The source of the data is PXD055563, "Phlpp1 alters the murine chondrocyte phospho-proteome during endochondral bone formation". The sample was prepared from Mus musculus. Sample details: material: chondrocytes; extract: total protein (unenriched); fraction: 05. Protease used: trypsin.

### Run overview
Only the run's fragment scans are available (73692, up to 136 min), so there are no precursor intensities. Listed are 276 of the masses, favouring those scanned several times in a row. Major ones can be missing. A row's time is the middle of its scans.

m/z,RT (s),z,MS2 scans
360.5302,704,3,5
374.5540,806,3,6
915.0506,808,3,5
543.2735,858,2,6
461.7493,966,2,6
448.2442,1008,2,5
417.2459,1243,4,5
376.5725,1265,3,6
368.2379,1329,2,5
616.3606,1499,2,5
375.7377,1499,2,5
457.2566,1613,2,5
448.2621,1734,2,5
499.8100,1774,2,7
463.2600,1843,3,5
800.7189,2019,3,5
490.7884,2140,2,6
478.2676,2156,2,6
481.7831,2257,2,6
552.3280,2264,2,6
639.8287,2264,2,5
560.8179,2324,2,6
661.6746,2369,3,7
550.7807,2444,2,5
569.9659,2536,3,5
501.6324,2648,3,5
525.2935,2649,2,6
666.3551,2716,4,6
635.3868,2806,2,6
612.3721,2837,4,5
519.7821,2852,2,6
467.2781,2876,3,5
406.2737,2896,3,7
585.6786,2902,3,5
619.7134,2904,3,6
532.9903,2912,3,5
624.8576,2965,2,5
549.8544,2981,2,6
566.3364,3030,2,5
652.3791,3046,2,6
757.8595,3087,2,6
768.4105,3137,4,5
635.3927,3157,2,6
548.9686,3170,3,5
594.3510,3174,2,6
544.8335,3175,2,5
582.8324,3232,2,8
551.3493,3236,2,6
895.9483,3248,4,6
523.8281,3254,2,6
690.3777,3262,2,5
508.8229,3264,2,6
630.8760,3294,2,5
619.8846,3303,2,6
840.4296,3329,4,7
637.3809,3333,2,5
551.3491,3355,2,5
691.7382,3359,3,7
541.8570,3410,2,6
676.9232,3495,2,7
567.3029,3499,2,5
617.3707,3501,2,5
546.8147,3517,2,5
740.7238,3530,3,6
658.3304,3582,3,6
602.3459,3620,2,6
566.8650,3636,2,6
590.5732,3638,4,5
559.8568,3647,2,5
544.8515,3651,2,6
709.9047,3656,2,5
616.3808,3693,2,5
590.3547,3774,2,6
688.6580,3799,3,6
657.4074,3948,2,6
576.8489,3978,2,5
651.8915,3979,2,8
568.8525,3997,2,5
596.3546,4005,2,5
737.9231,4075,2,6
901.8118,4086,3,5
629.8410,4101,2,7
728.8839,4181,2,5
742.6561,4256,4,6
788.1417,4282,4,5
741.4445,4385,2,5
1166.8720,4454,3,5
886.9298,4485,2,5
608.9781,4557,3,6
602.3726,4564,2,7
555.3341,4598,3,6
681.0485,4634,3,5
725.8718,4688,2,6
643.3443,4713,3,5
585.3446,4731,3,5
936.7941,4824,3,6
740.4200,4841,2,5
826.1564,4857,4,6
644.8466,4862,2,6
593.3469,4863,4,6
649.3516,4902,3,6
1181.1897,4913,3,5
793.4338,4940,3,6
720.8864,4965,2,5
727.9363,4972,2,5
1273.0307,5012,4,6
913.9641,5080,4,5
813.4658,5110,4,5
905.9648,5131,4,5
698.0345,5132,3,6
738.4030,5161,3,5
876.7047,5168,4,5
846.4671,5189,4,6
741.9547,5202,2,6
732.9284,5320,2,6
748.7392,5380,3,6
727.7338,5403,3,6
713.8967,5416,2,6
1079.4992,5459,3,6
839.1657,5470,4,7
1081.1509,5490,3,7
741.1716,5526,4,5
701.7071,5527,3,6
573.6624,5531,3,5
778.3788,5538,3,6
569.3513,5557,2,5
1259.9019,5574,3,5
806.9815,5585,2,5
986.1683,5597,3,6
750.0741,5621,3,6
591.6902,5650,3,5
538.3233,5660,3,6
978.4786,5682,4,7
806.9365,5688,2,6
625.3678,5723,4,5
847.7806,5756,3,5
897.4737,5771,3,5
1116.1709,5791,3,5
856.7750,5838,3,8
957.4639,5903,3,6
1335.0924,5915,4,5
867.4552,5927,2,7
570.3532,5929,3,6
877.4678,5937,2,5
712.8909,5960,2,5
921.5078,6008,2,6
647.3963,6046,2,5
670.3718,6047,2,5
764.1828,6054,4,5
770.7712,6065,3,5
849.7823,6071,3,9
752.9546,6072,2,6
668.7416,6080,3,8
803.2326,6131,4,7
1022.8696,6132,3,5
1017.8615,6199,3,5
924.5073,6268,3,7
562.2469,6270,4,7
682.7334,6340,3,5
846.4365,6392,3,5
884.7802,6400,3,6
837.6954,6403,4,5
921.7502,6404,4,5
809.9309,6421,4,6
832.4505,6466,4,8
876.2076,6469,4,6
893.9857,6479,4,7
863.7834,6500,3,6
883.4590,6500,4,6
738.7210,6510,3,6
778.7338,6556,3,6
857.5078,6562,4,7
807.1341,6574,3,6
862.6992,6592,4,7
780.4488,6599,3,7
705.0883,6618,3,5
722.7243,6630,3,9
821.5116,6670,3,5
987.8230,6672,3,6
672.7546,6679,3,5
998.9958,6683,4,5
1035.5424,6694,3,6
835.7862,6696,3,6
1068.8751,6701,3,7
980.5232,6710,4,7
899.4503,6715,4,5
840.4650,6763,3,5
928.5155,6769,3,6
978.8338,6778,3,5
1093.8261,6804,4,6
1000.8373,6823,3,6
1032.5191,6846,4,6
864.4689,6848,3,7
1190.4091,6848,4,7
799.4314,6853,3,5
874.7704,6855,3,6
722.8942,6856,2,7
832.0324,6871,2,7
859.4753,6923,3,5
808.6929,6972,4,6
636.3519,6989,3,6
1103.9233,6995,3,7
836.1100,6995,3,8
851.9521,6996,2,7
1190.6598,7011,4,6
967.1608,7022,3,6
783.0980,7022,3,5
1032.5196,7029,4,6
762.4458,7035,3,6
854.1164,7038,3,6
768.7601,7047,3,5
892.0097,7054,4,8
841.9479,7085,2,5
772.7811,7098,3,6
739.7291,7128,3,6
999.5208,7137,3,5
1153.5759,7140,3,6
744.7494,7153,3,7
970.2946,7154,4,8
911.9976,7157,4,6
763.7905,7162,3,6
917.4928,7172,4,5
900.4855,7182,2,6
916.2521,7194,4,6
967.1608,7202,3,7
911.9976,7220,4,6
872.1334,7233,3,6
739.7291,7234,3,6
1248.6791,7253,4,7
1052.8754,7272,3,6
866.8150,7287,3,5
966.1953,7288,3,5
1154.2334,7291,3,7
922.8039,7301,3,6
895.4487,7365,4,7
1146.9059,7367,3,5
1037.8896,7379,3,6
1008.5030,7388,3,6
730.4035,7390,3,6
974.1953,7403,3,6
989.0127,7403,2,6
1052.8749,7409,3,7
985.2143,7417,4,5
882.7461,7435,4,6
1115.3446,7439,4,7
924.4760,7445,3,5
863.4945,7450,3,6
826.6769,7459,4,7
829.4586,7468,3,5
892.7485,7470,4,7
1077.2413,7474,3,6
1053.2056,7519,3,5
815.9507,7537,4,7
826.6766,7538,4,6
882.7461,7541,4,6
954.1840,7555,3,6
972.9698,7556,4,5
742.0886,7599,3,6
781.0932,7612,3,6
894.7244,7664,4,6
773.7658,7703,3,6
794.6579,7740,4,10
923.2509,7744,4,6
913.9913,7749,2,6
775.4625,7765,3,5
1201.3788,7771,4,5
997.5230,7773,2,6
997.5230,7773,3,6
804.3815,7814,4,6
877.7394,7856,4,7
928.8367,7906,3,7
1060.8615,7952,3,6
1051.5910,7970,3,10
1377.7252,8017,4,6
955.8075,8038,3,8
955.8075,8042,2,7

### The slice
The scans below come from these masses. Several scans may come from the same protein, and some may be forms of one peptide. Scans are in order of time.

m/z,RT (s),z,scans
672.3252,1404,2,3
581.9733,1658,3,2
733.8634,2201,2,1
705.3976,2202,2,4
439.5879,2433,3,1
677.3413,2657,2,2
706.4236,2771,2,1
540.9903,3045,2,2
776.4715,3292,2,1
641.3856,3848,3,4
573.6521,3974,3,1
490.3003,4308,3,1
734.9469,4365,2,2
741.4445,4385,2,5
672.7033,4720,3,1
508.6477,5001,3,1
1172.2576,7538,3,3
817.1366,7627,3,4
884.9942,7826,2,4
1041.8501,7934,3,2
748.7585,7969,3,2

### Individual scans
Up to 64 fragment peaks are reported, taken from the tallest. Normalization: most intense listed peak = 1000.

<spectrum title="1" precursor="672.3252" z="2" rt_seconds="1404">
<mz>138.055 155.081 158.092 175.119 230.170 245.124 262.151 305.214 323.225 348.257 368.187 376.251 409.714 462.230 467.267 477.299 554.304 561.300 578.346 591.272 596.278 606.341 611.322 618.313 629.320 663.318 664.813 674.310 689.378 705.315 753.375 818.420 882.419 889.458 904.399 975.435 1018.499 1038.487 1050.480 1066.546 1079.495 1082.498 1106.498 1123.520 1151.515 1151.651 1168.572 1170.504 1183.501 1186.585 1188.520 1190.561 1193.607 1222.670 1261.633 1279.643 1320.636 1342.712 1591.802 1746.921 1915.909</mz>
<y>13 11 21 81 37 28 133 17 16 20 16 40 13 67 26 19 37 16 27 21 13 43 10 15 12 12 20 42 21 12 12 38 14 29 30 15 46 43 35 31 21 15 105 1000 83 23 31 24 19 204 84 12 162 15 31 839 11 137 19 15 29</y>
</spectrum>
Top hit: [TMTpro]-ATEM[Oxidation]EAESR 0.99
Assigned peaks: y1-NH3 at 158.092, y1 at 175.119, y2-NH3 at 245.124, y2 at 262.151, cleaved tag at 305.214, a1 at 348.257, b1 at 376.251, y4 at 462.230, b2 at 477.299, a3 at 578.346, y5 at 591.272, b3 at 606.341, prec-H2O²⁺ at 663.318, y6-CH4SO at 674.310, b4-CH4SO at 689.378, b4 at 753.375, b5-CH4SO at 818.420, b5 at 882.419, b6-CH4SO at 889.458, y8-CH4SO at 904.399, b7-CH4SO at 1018.499, b7 at 1082.498, b8-H2O at 1151.515

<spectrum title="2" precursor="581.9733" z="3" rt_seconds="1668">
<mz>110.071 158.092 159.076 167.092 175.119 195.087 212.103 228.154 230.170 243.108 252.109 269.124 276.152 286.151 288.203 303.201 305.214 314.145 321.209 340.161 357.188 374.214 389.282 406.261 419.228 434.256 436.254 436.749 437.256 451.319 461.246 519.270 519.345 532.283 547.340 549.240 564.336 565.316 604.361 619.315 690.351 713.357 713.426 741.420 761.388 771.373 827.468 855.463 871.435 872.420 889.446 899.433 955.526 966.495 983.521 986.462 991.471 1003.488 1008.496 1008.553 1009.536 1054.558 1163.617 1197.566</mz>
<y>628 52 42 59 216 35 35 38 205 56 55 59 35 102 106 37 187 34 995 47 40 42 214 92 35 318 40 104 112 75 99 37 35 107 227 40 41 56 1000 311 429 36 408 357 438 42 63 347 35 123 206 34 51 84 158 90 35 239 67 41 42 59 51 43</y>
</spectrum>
Top hit: [TMTpro]-ELGHNQAASASAQR 0.99
Assigned peaks: immonium H at 110.071, y1-NH3 at 158.092, int(AS) at 159.076, int(GH-CO) at 167.092, y1 at 175.119, int(GH) at 195.087, int(NQ) at 243.108, int(HN) at 252.109, y2-NH3 at 286.151, cleaved tag at 305.214, int(NQA) at 314.145, y3-NH3 at 357.188, y3 at 374.214, a1 at 406.261, b5-H2O²⁺ at 419.228, b1 at 434.256, y4 at 461.246, b7-NH3²⁺ at 519.270, a2 at 519.345, y5 at 532.283, b2 at 547.340, b3 at 604.361, y6 at 619.315, y7 at 690.351, a4 at 713.426, b4 at 741.420, y8 at 761.388, a5 at 827.468, b5 at 855.463, y9-H2O at 871.435, y9-NH3 at 872.420, y9 at 889.446, a6 at 955.526, b6-NH3 at 966.495, b6 at 983.521, y10-NH3 at 986.462, y10 at 1003.488, b7 at 1054.558, y12 at 1197.566

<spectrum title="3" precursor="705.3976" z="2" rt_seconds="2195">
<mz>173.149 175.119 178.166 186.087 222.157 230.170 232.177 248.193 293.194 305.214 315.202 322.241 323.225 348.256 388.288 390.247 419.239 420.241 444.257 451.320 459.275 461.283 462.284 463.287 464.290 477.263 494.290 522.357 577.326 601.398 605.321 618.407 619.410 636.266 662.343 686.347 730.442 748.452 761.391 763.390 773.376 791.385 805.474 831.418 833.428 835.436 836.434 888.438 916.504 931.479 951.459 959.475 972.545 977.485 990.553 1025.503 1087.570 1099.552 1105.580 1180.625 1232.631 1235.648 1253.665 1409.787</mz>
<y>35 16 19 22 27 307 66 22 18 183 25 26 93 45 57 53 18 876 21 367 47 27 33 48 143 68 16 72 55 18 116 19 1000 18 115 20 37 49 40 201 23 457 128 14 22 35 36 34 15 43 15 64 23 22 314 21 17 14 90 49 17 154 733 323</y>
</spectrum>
Top hit: [TMTpro]-N[Deamidated]GQGEPAK[TMTpro] 0.99
Assigned peaks: int(GQ) at 186.087, cleaved tag at 305.214, b1 at 420.241, y1 at 451.320, b2 at 477.263, y2 at 522.357, a3 at 577.326, y3-H2O at 601.398, b3 at 605.321, y3 at 619.410, b4 at 662.343, y4-H2O at 730.442, y4 at 748.452, a5 at 763.390, b5-H2O at 773.376, b5 at 791.385, y5 at 805.474, b6 at 888.438, y6-NH3 at 916.504, a7 at 931.479, b7 at 959.475, y7-H2O at 972.545, y7 at 990.553, prec at 1409.787

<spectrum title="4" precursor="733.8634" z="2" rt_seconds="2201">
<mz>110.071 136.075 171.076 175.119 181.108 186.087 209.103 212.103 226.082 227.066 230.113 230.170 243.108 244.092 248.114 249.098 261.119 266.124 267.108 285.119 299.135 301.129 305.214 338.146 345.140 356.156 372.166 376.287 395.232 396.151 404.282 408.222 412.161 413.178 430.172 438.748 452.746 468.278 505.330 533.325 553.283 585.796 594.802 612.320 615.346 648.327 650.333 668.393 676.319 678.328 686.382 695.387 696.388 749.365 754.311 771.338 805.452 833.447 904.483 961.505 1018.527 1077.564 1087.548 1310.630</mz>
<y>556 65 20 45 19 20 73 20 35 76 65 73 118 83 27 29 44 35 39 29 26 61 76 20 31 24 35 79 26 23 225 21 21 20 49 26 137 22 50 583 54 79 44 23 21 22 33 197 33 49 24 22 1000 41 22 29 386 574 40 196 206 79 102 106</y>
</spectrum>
Top hit: [TMTpro]-VEYHAGGSTQN 0.99
Assigned peaks: immonium H at 110.071, immonium Y at 136.075, int(HA-CO) at 181.108, int(AGG) at 186.087, int(HA) at 209.103, int(TQ-H2O) at 212.103, int(TQ) at 230.113, y2-H2O at 243.108, y2-NH3 at 244.092, y2 at 261.119, int(HAG) at 266.124, int(YH) at 301.129, cleaved tag at 305.214, y3-NH3 at 345.140, int(YHA) at 372.166, a1 at 376.287, b1 at 404.282, int(EYH-H2O) at 412.161, int(EYH) at 430.172, b5²⁺ at 452.746, a2 at 505.330, b2 at 533.325, b8²⁺ at 553.283, b9-H2O²⁺ at 594.802, a3 at 668.393, b3 at 696.388, y8-NH3 at 754.311, y8 at 771.338, a4 at 805.452, b4 at 833.447, b5 at 904.483, b6 at 961.505, b7 at 1018.527, b8-H2O at 1087.548

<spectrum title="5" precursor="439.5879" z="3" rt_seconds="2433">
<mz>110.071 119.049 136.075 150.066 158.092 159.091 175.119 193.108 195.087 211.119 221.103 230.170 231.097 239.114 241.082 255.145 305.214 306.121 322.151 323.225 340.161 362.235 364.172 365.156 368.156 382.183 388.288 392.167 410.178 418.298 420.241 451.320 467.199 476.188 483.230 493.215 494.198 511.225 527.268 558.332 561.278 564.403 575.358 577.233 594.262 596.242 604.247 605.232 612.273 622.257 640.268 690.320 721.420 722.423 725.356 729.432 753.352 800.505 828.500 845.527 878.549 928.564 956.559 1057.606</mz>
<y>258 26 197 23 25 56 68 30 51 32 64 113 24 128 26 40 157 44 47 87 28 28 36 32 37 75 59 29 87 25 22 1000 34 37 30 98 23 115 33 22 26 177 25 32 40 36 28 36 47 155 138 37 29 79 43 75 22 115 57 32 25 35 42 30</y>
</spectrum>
Top hit: GNTHTEILK[TMTpro] 0.99
Assigned peaks: immonium H at 110.071, int(TH-CO) at 211.119, int(TH-H2O) at 221.103, int(TE) at 231.097, int(TH) at 239.114, cleaved tag at 305.214, int(THT-H2O) at 322.151, int(THT) at 340.161, int(HTE) at 368.156, a4 at 382.183, b4-H2O at 392.167, b4 at 410.178, y1 at 451.320, a5 at 483.230, b5-H2O at 493.215, b5-NH3 at 494.198, b5 at 511.225, y2 at 564.403, a6 at 612.273, b6-H2O at 622.257, b6 at 640.268, a7 at 725.356, b7 at 753.352

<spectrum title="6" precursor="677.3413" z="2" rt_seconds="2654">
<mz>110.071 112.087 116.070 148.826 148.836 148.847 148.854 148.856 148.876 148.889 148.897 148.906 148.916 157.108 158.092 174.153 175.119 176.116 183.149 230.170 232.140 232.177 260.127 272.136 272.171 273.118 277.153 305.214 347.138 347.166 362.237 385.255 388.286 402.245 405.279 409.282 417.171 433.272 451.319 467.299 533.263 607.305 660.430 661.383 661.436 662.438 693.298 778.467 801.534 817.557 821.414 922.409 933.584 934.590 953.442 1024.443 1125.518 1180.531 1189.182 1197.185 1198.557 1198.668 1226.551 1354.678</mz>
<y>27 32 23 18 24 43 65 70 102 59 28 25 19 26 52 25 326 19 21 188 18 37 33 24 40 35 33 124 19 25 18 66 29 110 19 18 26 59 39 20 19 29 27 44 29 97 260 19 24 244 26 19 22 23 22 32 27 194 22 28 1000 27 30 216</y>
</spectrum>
Top hit: [TMTpro]-QLDC[Carbamidomethyl]VSGDR 0.98
Assigned peaks: immonium R-NH3 at 112.087, y1-H2O at 157.108, y1-NH3 at 158.092, y1 at 175.119, y2-H2O at 272.136, y2-NH3 at 273.118, cleaved tag at 305.214, int(C[Carbamidomethyl]VS) at 347.138, y3 at 347.166, a1 at 405.279, y4-NH3 at 417.171, b1 at 433.272, y5 at 533.263, b3 at 661.383, y6 at 693.298, b4 at 821.414

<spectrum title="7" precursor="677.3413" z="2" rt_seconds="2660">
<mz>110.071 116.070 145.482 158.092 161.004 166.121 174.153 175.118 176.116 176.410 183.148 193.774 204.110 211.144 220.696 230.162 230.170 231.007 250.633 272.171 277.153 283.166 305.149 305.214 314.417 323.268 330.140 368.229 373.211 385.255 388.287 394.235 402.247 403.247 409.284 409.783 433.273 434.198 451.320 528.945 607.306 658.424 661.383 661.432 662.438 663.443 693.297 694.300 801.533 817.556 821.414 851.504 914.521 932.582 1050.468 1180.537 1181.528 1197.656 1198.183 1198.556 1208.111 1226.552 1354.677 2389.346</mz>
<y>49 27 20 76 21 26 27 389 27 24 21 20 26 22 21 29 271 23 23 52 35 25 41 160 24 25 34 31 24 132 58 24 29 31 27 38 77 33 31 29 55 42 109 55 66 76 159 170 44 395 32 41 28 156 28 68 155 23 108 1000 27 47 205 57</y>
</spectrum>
The same precursor as scan 6 and at about the same time. Recurring here: that scan's b1, b3, b4, y1 and y6.
Top hit: [TMTpro]-QLDC[Carbamidomethyl]VSGDR 0.98
Assigned peaks: y1-NH3 at 158.092, y1 at 175.118, cleaved tag at 305.214, y3-NH3 at 330.140, b1 at 433.273, y4 at 434.198, b3 at 661.383, y6 at 693.297, b4 at 821.414

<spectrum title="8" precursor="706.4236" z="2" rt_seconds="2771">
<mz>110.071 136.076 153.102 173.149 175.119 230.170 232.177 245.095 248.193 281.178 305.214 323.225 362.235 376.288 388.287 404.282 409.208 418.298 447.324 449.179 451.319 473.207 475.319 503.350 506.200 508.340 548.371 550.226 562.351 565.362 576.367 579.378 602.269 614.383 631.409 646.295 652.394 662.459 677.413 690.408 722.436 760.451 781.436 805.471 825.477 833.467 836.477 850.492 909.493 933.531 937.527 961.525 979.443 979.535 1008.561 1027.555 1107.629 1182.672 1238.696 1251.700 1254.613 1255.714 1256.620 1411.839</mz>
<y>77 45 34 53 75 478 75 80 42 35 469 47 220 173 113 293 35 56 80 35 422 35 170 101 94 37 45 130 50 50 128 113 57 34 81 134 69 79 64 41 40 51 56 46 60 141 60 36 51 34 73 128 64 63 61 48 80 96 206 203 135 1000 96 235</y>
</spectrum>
Top hit: [TMTpro]-VVQESGGK[TMTpro] 0.98
Assigned peaks: cleaved tag at 305.214, a1 at 376.288, b1 at 404.282, y1 at 451.319, b2 at 503.350, y2 at 508.340, y3 at 565.362, b3-NH3 at 614.383, b3 at 631.409, y4 at 652.394, b4 at 760.451, y5 at 781.436, y6 at 909.493, a7 at 933.531, b7 at 961.525, y7 at 1008.561, prec at 1411.839

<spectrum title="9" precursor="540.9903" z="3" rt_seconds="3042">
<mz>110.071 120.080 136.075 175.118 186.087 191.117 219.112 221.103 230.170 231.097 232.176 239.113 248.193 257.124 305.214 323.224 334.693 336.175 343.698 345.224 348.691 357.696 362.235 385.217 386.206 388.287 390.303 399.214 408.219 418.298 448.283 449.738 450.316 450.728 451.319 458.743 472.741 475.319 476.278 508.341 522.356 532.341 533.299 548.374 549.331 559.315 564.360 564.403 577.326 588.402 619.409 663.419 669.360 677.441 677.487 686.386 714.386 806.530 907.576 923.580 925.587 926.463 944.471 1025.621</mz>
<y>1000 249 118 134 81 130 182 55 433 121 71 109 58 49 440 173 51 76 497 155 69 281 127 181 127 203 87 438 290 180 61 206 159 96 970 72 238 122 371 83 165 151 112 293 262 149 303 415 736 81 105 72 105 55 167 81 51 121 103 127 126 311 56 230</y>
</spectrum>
Against scan 5, the neutral mass is about 304.21 Da heavier. The peaks in common include scan 5's y1 and y2. Shifted by that mass: that scan's b4 to 714.386, b6 to 944.471.
Top hit: [TMTpro]-GNTHTEILK[TMTpro] 0.99
Assigned peaks: immonium H at 110.071, int(TH-H2O) at 221.103, int(TE) at 231.097, int(TH) at 239.113, cleaved tag at 305.214, b4-H2O²⁺ at 348.691, b4²⁺ at 357.696, b1 at 362.235, b5-H2O²⁺ at 399.214, b5²⁺ at 408.219, a2 at 448.283, y1 at 451.319, b6²⁺ at 472.741, b2 at 476.278, a3 at 549.331, b3-H2O at 559.315, y2 at 564.403, b3 at 577.326, y3 at 677.487, a4 at 686.386, b4 at 714.386, y4 at 806.530, y5 at 907.576, b6-H2O at 926.463, b6 at 944.471

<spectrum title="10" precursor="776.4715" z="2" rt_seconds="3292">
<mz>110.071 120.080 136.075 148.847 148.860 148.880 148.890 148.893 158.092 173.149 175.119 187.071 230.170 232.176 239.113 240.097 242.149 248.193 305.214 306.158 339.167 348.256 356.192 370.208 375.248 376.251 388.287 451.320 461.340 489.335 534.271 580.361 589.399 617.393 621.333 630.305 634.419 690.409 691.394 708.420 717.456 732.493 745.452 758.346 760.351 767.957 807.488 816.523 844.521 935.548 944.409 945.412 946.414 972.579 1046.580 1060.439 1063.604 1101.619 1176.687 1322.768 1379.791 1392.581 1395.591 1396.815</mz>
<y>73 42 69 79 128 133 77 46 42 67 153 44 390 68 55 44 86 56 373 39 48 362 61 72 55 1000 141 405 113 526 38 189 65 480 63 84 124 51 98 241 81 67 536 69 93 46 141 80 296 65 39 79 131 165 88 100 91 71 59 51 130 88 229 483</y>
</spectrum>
Top hit: [TMTpro]-AIQQVQEK[TMTpro] 0.99
Assigned peaks: int(IQ) at 242.149, cleaved tag at 305.214, a1 at 348.256, int(QQV) at 356.192, int(IQQ) at 370.208, b1 at 376.251, y1 at 451.320, a2 at 461.340, b2 at 489.335, y2 at 580.361, a3 at 589.399, b3 at 617.393, y3-H2O at 690.409, y3-NH3 at 691.394, y3 at 708.420, a4 at 717.456, b4 at 745.452, prec-NH3²⁺ at 767.957, y4 at 807.488, a5 at 816.523, b5 at 844.521, y5 at 935.548, b6 at 972.579, y6-NH3 at 1046.580, y6 at 1063.604, b7 at 1101.619, y7 at 1176.687

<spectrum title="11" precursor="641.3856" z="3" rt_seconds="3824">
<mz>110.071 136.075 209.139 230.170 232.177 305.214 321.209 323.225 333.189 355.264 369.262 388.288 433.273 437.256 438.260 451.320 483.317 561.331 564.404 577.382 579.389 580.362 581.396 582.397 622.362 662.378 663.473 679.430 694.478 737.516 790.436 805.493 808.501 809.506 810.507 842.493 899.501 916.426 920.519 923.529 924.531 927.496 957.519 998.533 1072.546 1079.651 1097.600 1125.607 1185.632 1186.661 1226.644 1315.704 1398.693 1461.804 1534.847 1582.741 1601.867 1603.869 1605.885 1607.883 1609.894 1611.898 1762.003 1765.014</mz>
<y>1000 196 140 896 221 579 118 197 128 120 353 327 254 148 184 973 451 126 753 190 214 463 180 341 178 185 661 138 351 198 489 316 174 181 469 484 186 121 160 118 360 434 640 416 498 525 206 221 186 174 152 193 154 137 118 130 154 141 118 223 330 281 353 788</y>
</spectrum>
Top hit: [TMTpro]-K[TMTpro]IN[Deamidated]DYVEK[TMTpro] 0.99
Assigned peaks: immonium Y at 136.075, cleaved tag at 305.214, b1²⁺ at 369.262, y1 at 451.320, b3²⁺ at 483.317, y2 at 580.362, b5²⁺ at 622.362, y3 at 679.430, b1 at 737.516, y4 at 842.493, y5 at 957.519, y6 at 1072.546, y7 at 1185.632

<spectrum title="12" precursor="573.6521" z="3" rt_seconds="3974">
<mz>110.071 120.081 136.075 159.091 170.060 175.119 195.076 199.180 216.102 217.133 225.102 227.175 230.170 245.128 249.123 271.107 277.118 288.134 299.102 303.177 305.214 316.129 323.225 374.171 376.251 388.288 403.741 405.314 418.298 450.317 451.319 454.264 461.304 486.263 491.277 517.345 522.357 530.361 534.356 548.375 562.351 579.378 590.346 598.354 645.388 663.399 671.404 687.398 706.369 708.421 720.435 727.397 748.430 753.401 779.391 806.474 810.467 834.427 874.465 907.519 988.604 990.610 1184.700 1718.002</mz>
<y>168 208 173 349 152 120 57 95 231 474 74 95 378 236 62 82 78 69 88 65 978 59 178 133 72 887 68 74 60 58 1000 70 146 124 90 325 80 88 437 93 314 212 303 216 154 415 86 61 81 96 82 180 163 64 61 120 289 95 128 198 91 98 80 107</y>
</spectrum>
Top hit: WEK[TMTpro]PFEM[Oxidation]K[TMTpro] 0.99
Assigned peaks: immonium F at 120.081, immonium W at 159.091, a2 at 288.134, cleaved tag at 305.214, b2 at 316.129, int(PFE) at 374.171, y1 at 451.319, y5-CH4SO²⁺ at 454.264, y5²⁺ at 486.263, y2-CH4SO at 534.356, y2 at 598.354, y3-CH4SO at 663.399, a3 at 720.435, y3 at 727.397, b3 at 748.430, int(EK[TMTpro]PF) at 806.474, y4-CH4SO at 810.467, y4 at 874.465, y5-CH4SO at 907.519

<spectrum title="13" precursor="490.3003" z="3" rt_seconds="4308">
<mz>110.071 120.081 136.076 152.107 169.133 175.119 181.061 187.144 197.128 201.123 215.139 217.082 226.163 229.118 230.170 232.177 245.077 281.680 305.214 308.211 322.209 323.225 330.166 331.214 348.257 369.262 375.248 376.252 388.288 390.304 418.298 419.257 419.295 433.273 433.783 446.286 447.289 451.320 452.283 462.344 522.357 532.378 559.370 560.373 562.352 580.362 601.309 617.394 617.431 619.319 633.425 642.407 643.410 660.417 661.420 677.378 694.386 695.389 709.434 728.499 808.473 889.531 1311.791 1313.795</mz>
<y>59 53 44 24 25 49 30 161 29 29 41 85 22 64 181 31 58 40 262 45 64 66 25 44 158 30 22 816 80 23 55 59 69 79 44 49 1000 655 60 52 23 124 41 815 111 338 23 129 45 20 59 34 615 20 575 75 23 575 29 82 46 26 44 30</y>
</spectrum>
Top hit: [TMTpro]-AALTIDEK[TMTpro] 0.99
Assigned peaks: int(LT-CO) at 187.144, int(LT-H2O) at 197.128, int(ID-CO) at 201.123, int(LT) at 215.139, int(DE-CO) at 217.082, y1²⁺ at 226.163, int(ID) at 229.118, int(DE) at 245.077, y2-H2O²⁺ at 281.680, cleaved tag at 305.214, int(TID) at 330.166, a1 at 348.257, b1 at 376.252, a2 at 419.295, b2 at 447.289, y1 at 451.320, a3 at 532.378, b3 at 560.373, y2-H2O at 562.352, y2 at 580.362, a4 at 633.425, b4-H2O at 643.410, b4 at 661.420, y3-H2O at 677.378, y3 at 695.389, y4 at 808.473, b6 at 889.531

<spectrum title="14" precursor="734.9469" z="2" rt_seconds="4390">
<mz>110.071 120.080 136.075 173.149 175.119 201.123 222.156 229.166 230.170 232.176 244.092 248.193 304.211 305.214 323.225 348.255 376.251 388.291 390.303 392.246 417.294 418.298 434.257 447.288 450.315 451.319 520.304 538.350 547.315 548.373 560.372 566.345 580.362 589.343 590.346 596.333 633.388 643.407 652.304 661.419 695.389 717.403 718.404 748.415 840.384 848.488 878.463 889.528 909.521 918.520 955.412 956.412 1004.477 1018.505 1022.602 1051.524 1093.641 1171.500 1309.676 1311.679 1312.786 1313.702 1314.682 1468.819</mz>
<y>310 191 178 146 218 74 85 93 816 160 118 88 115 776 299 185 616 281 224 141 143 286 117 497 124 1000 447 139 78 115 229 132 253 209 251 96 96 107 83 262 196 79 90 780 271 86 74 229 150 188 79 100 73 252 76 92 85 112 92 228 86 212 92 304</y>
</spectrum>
Same neutral mass as scan 13, at another charge. The peaks in common include scan 13's b1, b2, b3, b4, b6, y1, y2 and y3.
Top hit: [TMTpro]-AALTIDEK[TMTpro] 0.99
Assigned peaks: cleaved tag at 305.214, a1 at 348.255, b1 at 376.251, b2 at 447.288, y1 at 451.319, b3 at 560.372, y2 at 580.362, b4-H2O at 643.407, b4 at 661.419, y3 at 695.389, b6 at 889.528, y5 at 909.521, y6 at 1022.602, y7 at 1093.641
Probable second peptide in the scan: [TMTpro]-SQIDVALSQDSTYQGER/3 at m/z 734.37, with y1 at 175.119, b2 at 520.304, b3 at 633.388, y5 at 652.304, b4 at 748.415, y7 at 840.384, b6 at 918.520, y8 at 955.412

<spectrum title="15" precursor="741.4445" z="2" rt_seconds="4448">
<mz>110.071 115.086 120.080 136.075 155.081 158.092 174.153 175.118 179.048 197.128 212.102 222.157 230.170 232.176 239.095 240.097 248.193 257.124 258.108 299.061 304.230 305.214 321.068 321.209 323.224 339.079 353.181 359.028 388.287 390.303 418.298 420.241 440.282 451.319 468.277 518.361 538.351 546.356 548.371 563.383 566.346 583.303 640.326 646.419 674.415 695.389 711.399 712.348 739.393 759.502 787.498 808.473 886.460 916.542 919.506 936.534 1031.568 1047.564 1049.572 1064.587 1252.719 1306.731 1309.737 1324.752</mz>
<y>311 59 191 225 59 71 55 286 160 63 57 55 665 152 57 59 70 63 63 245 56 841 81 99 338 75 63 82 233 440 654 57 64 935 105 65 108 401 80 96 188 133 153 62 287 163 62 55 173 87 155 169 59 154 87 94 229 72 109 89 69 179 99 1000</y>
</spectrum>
Top hit: [TMTpro]-LQQLEDK[TMTpro] 0.99
Assigned peaks: cleaved tag at 305.214, a1 at 390.303, b1 at 418.298, y1 at 451.319, a2 at 518.361, b2 at 546.356, y2 at 566.346, a3 at 646.419, b3 at 674.415, y3 at 695.389, a4 at 759.502, b4 at 787.498, y4 at 808.473, b5 at 916.542, y5-NH3 at 919.506, y5 at 936.534, b6 at 1031.568, y6-NH3 at 1047.564, y6 at 1064.587

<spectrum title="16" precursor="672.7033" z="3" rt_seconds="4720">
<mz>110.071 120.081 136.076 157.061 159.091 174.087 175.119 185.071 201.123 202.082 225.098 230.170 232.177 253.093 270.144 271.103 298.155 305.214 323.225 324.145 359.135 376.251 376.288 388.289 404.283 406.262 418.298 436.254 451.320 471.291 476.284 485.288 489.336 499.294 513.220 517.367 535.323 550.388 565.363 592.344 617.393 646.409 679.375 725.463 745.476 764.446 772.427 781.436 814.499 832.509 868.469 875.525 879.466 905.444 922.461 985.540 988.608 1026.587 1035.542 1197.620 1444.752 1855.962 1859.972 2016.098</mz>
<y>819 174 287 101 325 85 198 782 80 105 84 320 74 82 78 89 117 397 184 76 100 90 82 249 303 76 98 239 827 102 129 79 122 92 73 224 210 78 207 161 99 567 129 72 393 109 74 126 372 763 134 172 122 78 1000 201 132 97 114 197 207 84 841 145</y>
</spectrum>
Top hit: [TMTpro]-MAGVRPDNVAEVVAGAR 0.90
Assigned peaks: y1 at 175.119, cleaved tag at 305.214, b1 at 436.254, y8 at 772.427, y10 at 985.540, y12 at 1197.620, b11 at 1444.752, prec at 2016.098

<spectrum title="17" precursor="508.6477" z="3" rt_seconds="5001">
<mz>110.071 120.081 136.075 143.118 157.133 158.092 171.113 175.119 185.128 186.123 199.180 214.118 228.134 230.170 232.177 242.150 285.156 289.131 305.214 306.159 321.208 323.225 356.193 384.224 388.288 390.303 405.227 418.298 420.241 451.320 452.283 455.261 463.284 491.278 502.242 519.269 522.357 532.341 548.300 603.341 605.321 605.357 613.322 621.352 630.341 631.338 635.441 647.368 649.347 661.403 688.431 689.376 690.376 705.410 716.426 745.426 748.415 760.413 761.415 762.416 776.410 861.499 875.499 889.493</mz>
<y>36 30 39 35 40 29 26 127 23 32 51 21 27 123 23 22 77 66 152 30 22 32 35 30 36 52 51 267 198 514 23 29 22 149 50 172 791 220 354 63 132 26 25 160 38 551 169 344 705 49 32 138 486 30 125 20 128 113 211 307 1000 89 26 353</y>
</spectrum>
Top hit: [TMTpro]-LNN[Deamidated]ELLAK[TMTpro] 0.98
Assigned peaks: cleaved tag at 305.214, a1 at 390.303, b1 at 418.298, y1 at 451.320, y2 at 522.357, b2 at 532.341, b3-NH3 at 630.341, y3 at 635.441, b3 at 647.368, a4 at 748.415, b4 at 776.410, a5 at 861.499, b5 at 889.493

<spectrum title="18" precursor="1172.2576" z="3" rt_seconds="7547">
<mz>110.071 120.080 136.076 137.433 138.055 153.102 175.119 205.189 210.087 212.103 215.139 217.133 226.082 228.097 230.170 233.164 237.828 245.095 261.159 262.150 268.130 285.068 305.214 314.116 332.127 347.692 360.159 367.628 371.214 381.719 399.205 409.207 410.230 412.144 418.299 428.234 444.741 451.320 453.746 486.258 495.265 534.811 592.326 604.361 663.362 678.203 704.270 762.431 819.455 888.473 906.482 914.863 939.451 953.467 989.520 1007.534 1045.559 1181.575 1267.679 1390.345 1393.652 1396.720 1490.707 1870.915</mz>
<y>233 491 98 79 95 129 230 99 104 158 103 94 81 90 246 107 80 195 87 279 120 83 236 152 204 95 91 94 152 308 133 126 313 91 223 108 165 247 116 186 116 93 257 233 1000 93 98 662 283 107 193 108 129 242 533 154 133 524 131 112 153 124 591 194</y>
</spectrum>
Top hit: [TMTpro]-GTEAVGSTFLEAIPM[Oxidation]SLPPDVEFNRPFLC[Carbamidomethyl] 0.75 / [TMTpro]-GTEAVGSTFLEAIP[Oxidation]MSLPPDVEFNRPFLC[Carbamidomethyl] 0.10
These differ only in where the modification sits.
Assigned peaks for the first candidate: immonium F at 120.080, int(FL-CO) at 233.164, int(PM[Oxidation]) at 245.095, int(FL) at 261.159, cleaved tag at 305.214, int(PM[Oxidation]S-H2O) at 314.116, int(PM[Oxidation]S) at 332.127, int(PPDV) at 409.207, b3 at 592.326, b4 at 663.362, b5 at 762.431, b6 at 819.455, b7-H2O at 888.473, b7 at 906.482, y7 at 953.467, b8-H2O at 989.520, b8 at 1007.534, y9 at 1181.575, b10 at 1267.679, y11 at 1393.652, b11 at 1396.720, y12 at 1490.707, y16-CH4SO at 1870.915

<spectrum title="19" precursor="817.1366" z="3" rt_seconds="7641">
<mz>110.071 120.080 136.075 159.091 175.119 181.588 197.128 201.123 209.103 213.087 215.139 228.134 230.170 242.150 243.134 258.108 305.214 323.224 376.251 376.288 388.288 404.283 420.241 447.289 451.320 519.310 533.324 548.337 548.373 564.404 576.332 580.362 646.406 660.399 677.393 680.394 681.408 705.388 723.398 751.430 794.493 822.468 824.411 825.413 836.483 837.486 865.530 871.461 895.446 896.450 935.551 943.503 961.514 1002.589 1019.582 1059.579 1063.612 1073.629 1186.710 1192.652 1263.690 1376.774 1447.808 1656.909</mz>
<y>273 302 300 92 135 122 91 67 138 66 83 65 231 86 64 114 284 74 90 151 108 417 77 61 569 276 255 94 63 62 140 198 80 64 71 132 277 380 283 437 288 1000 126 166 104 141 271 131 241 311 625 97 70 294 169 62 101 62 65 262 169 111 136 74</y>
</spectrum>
Top hit: [TMTpro]-VEFAALQEALAHALTEK[TMTpro] 0.99
Assigned peaks: immonium H at 110.071, immonium F at 120.080, int(LT-H2O) at 197.128, int(AH) at 209.103, int(LT) at 215.139, int(LQ) at 242.150, int(QE) at 258.108, cleaved tag at 305.214, a1 at 376.288, b1 at 404.283, y1 at 451.320, b2 at 533.324, y2 at 580.362, b3 at 680.394, y3 at 681.408, b4 at 751.430, y4 at 794.493, b5 at 822.468, y5 at 865.530, b6 at 935.551, y6 at 1002.589, b7 at 1063.612, y7 at 1073.629, y8 at 1186.710, b8 at 1192.652, b9 at 1263.690, b10 at 1376.774, b11 at 1447.808

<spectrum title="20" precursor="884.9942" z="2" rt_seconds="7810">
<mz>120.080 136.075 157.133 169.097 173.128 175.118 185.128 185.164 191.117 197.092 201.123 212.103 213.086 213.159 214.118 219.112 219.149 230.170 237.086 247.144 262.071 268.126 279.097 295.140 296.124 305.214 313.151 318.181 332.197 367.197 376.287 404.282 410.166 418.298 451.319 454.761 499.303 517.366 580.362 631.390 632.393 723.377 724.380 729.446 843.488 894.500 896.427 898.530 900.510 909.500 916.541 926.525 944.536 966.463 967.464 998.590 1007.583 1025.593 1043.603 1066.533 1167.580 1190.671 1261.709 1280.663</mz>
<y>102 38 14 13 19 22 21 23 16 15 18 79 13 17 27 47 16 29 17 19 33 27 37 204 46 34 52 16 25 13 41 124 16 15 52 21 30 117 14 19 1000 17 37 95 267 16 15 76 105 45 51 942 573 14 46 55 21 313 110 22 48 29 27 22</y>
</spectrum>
Top hit: [TMTpro]-VLDPNTVFALVNY 0.99
Assigned peaks: immonium F at 120.080, immonium Y at 136.075, int(AL-CO) at 157.133, int(TV-CO) at 173.128, int(AL) at 185.128, int(LV-CO) at 185.164, int(FA-CO) at 191.117, int(TV) at 201.123, int(PN) at 212.103, int(DP) at 213.086, int(LV) at 213.159, int(VN) at 214.118, int(FA) at 219.112, int(VF-CO) at 219.149, int(VF) at 247.144, y2-NH3 at 279.097, int(PNT-H2O) at 295.140, y2 at 296.124, cleaved tag at 305.214, int(PNT) at 313.151, int(VFA) at 318.181, int(FAL) at 332.197, a1 at 376.287, b1 at 404.282, b2 at 517.366, b3 at 632.393, b4 at 729.446, b5 at 843.488, a6 at 916.541, b6-H2O at 926.525, b6 at 944.536, b7-H2O at 1025.593, b7 at 1043.603, b8 at 1190.671, b9 at 1261.709

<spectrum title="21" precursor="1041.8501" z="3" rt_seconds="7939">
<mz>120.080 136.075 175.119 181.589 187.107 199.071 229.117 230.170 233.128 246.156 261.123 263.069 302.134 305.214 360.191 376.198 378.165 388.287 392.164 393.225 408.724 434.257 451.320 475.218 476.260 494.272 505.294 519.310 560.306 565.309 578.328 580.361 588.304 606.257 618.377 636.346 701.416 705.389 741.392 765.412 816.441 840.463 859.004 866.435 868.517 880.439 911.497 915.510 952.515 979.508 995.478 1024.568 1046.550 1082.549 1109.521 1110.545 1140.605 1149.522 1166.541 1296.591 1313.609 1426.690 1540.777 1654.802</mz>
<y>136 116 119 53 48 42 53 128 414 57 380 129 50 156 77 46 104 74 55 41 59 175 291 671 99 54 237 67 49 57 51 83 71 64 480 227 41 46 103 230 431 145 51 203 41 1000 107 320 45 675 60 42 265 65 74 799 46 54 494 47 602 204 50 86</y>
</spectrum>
Top hit: [TMTpro]-EALM[Oxidation]DVMPYVDILFGNETEAATFAR 0.99
Assigned peaks: immonium F at 120.080, immonium Y at 136.075, y1 at 175.119, int(DI) at 229.117, int(PY-CO) at 233.128, y2 at 246.156, int(PY) at 261.123, int(M[Oxidation]D) at 263.069, int(TEA) at 302.134, cleaved tag at 305.214, int(PYV) at 360.191, y3-NH3 at 376.198, int(YVD) at 378.165, int(MPY) at 392.164, y3 at 393.225, b1 at 434.257, int(LM[Oxidation]DV) at 475.218, y4-H2O at 476.260, y4 at 494.272, b2 at 505.294, y5 at 565.309, int(PYVDI) at 588.304, b3 at 618.377, y6 at 636.346, b4-CH4SO at 701.416, b4 at 765.412, b5-CH4SO at 816.441, y8 at 866.435, b5 at 880.439, b6-CH4SO at 915.510, b6 at 979.508, y9 at 995.478, b7-CH4SO at 1046.550, a7 at 1082.549, y10 at 1109.521, b7 at 1110.545, y11-NH3 at 1149.522, y11 at 1166.541, y12-NH3 at 1296.591, y12 at 1313.609, y13 at 1426.690, y15 at 1654.802

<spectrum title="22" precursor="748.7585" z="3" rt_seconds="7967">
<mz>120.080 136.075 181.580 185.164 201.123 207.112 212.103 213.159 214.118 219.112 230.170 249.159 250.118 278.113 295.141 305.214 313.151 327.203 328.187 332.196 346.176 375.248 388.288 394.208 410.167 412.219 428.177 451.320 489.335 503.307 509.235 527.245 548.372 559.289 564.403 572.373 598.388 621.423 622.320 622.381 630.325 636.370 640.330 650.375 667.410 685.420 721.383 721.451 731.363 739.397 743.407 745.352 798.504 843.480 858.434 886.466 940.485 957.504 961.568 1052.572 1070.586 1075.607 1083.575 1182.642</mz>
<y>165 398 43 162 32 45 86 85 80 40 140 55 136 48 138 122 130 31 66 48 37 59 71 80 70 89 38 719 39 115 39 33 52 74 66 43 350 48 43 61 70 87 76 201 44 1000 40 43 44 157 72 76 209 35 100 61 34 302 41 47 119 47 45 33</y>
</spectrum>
Top hit: VLDPNTVFALVNYISFK[TMTpro] 0.99
Assigned peaks: immonium F at 120.080, immonium Y at 136.075, a2 at 185.164, int(TV) at 201.123, int(PN) at 212.103, b2 at 213.159, int(VN) at 214.118, int(FA) at 219.112, int(NY-CO) at 250.118, int(NY) at 278.113, int(PNT-H2O) at 295.141, cleaved tag at 305.214, int(PNT) at 313.151, int(LVN) at 327.203, b3 at 328.187, int(FAL) at 332.196, int(PNTV) at 412.219, int(DPNT) at 428.177, y1 at 451.320, int(PNTVF) at 559.289, y2 at 598.388, b6-H2O at 622.320, int(PNTVFA) at 630.325, b6 at 640.330, y3-H2O at 667.410, y3 at 685.420, b7-H2O at 721.383, b7 at 739.397, y4 at 798.504, b8 at 886.466, b9-NH3 at 940.485, b9 at 957.504, y5 at 961.568, b10-H2O at 1052.572, b10 at 1070.586, y6 at 1075.607

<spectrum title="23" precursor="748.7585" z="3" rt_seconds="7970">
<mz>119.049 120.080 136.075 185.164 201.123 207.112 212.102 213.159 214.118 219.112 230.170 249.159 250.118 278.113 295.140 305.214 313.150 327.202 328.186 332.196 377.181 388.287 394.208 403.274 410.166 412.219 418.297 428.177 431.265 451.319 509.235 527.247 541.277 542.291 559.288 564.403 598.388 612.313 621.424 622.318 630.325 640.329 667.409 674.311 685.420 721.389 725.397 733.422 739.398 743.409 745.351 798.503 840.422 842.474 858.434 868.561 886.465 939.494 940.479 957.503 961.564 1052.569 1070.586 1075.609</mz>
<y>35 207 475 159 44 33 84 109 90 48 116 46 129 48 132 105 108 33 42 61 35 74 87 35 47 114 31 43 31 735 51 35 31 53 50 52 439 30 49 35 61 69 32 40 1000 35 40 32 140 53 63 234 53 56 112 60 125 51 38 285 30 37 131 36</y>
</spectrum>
The same precursor as scan 22 and at about the same time. The peaks in common include scan 22's b9, b10, y1, y2, y3, y4, y5 and y6.
Top hit: VLDPNTVFALVNYISFK[TMTpro] 0.99
Assigned peaks: immonium F at 120.080, immonium Y at 136.075, a2 at 185.164, int(TV) at 201.123, int(PN) at 212.102, b2 at 213.159, int(VN) at 214.118, int(FA) at 219.112, int(NY-CO) at 250.118, int(NY) at 278.113, int(PNT-H2O) at 295.140, cleaved tag at 305.214, int(PNT) at 313.150, int(LVN) at 327.202, b3 at 328.186, int(FAL) at 332.196, int(VNY) at 377.181, int(PNTV) at 412.219, int(DPNT) at 428.177, int(VFAL) at 431.265, y1 at 451.319, int(PNTVF) at 559.288, y2 at 598.388, b6-H2O at 622.318, int(PNTVFA) at 630.325, b6 at 640.329, y3-H2O at 667.409, y3 at 685.420, b7-H2O at 721.389, b7 at 739.398, y4 at 798.503, b8 at 886.465, b9-H2O at 939.494, b9-NH3 at 940.479, b9 at 957.503, y5 at 961.564, b10-H2O at 1052.569, b10 at 1070.586, y6 at 1075.609

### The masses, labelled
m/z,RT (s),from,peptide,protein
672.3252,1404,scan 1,[TMTpro]-ATEM[Oxidation]EAESR,Numa1
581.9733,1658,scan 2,[TMTpro]-ELGHNQAASASAQR,Numa1
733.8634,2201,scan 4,[TMTpro]-VEYHAGGSTQN,Adk
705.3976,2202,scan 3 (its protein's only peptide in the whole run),[TMTpro]-N[Deamidated]GQGEPAK[TMTpro],Pin1 (rests on one peptide)
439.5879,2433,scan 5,GNTHTEILK[TMTpro],"SERPINA1 of Bos taurus, a contaminant"
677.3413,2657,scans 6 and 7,[TMTpro]-QLDC[Carbamidomethyl]VSGDR,-
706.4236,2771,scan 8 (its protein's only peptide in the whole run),[TMTpro]-VVQESGGK[TMTpro],Brd7 (rests on one peptide)
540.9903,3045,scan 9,[TMTpro]-GNTHTEILK[TMTpro],"SERPINA1 of Bos taurus, a contaminant"
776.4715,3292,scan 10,[TMTpro]-AIQQVQEK[TMTpro],Numa1
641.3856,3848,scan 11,[TMTpro]-K[TMTpro]IN[Deamidated]DYVEK[TMTpro],"SERPINA1 of Bos taurus, a contaminant"
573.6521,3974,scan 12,WEK[TMTpro]PFEM[Oxidation]K[TMTpro],"SERPINA1 of Bos taurus, a contaminant"
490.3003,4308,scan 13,[TMTpro]-AALTIDEK[TMTpro],"SERPINA1 of Bos taurus, a contaminant"
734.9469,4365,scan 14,[TMTpro]-AALTIDEK[TMTpro],"SERPINA1 of Bos taurus, a contaminant"
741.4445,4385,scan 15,[TMTpro]-LQQLEDK[TMTpro],"SERPINA1 of Bos taurus, a contaminant"
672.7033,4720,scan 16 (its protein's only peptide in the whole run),[TMTpro]-MAGVRPDNVAEVVAGAR,Kbtbd11 (rests on one peptide)
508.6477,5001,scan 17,[TMTpro]-LNN[Deamidated]ELLAK[TMTpro],"SERPINA1 of Bos taurus, a contaminant"
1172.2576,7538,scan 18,[TMTpro]-GTEAVGSTFLEAIPM[Oxidation]SLPPDVEFNRPFLC[Carbamidomethyl] (site uncertain),"SERPINA1 of Bos taurus, a contaminant"
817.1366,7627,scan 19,[TMTpro]-VEFAALQEALAHALTEK[TMTpro],Numa1
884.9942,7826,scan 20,[TMTpro]-VLDPNTVFALVNY,"SERPINA1 of Bos taurus, a contaminant"
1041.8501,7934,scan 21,[TMTpro]-EALM[Oxidation]DVMPYVDILFGNETEAATFAR,Adk
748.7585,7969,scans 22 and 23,VLDPNTVFALVNYISFK[TMTpro],"SERPINA1 of Bos taurus, a contaminant"

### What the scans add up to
- Scans 1, 2, 10 and 19: 4 peptides of Nuclear mitotic apparatus protein 1 (Numa1, E9Q7G0). These scans cover residues 730-738, 871-878, 1030-1046 and 1173-1186 of its 2094 residues.
- Scans 4 and 21: 2 peptides of Adenosine kinase (Adk, P55264). These scans cover residues 74-84 and 224-248 of its 361 residues.
- Scans 5, 9, 11, 12, 13, 14, 15, 17, 18, 20, 22 and 23: 9 peptides of Alpha-1-antiproteinase (SERPINA1, P34955, Bos taurus), a common contaminant. These scans cover residues 92-100, 178-185, 197-213, 216-223, 282-296 and 358-394 of its 416 residues.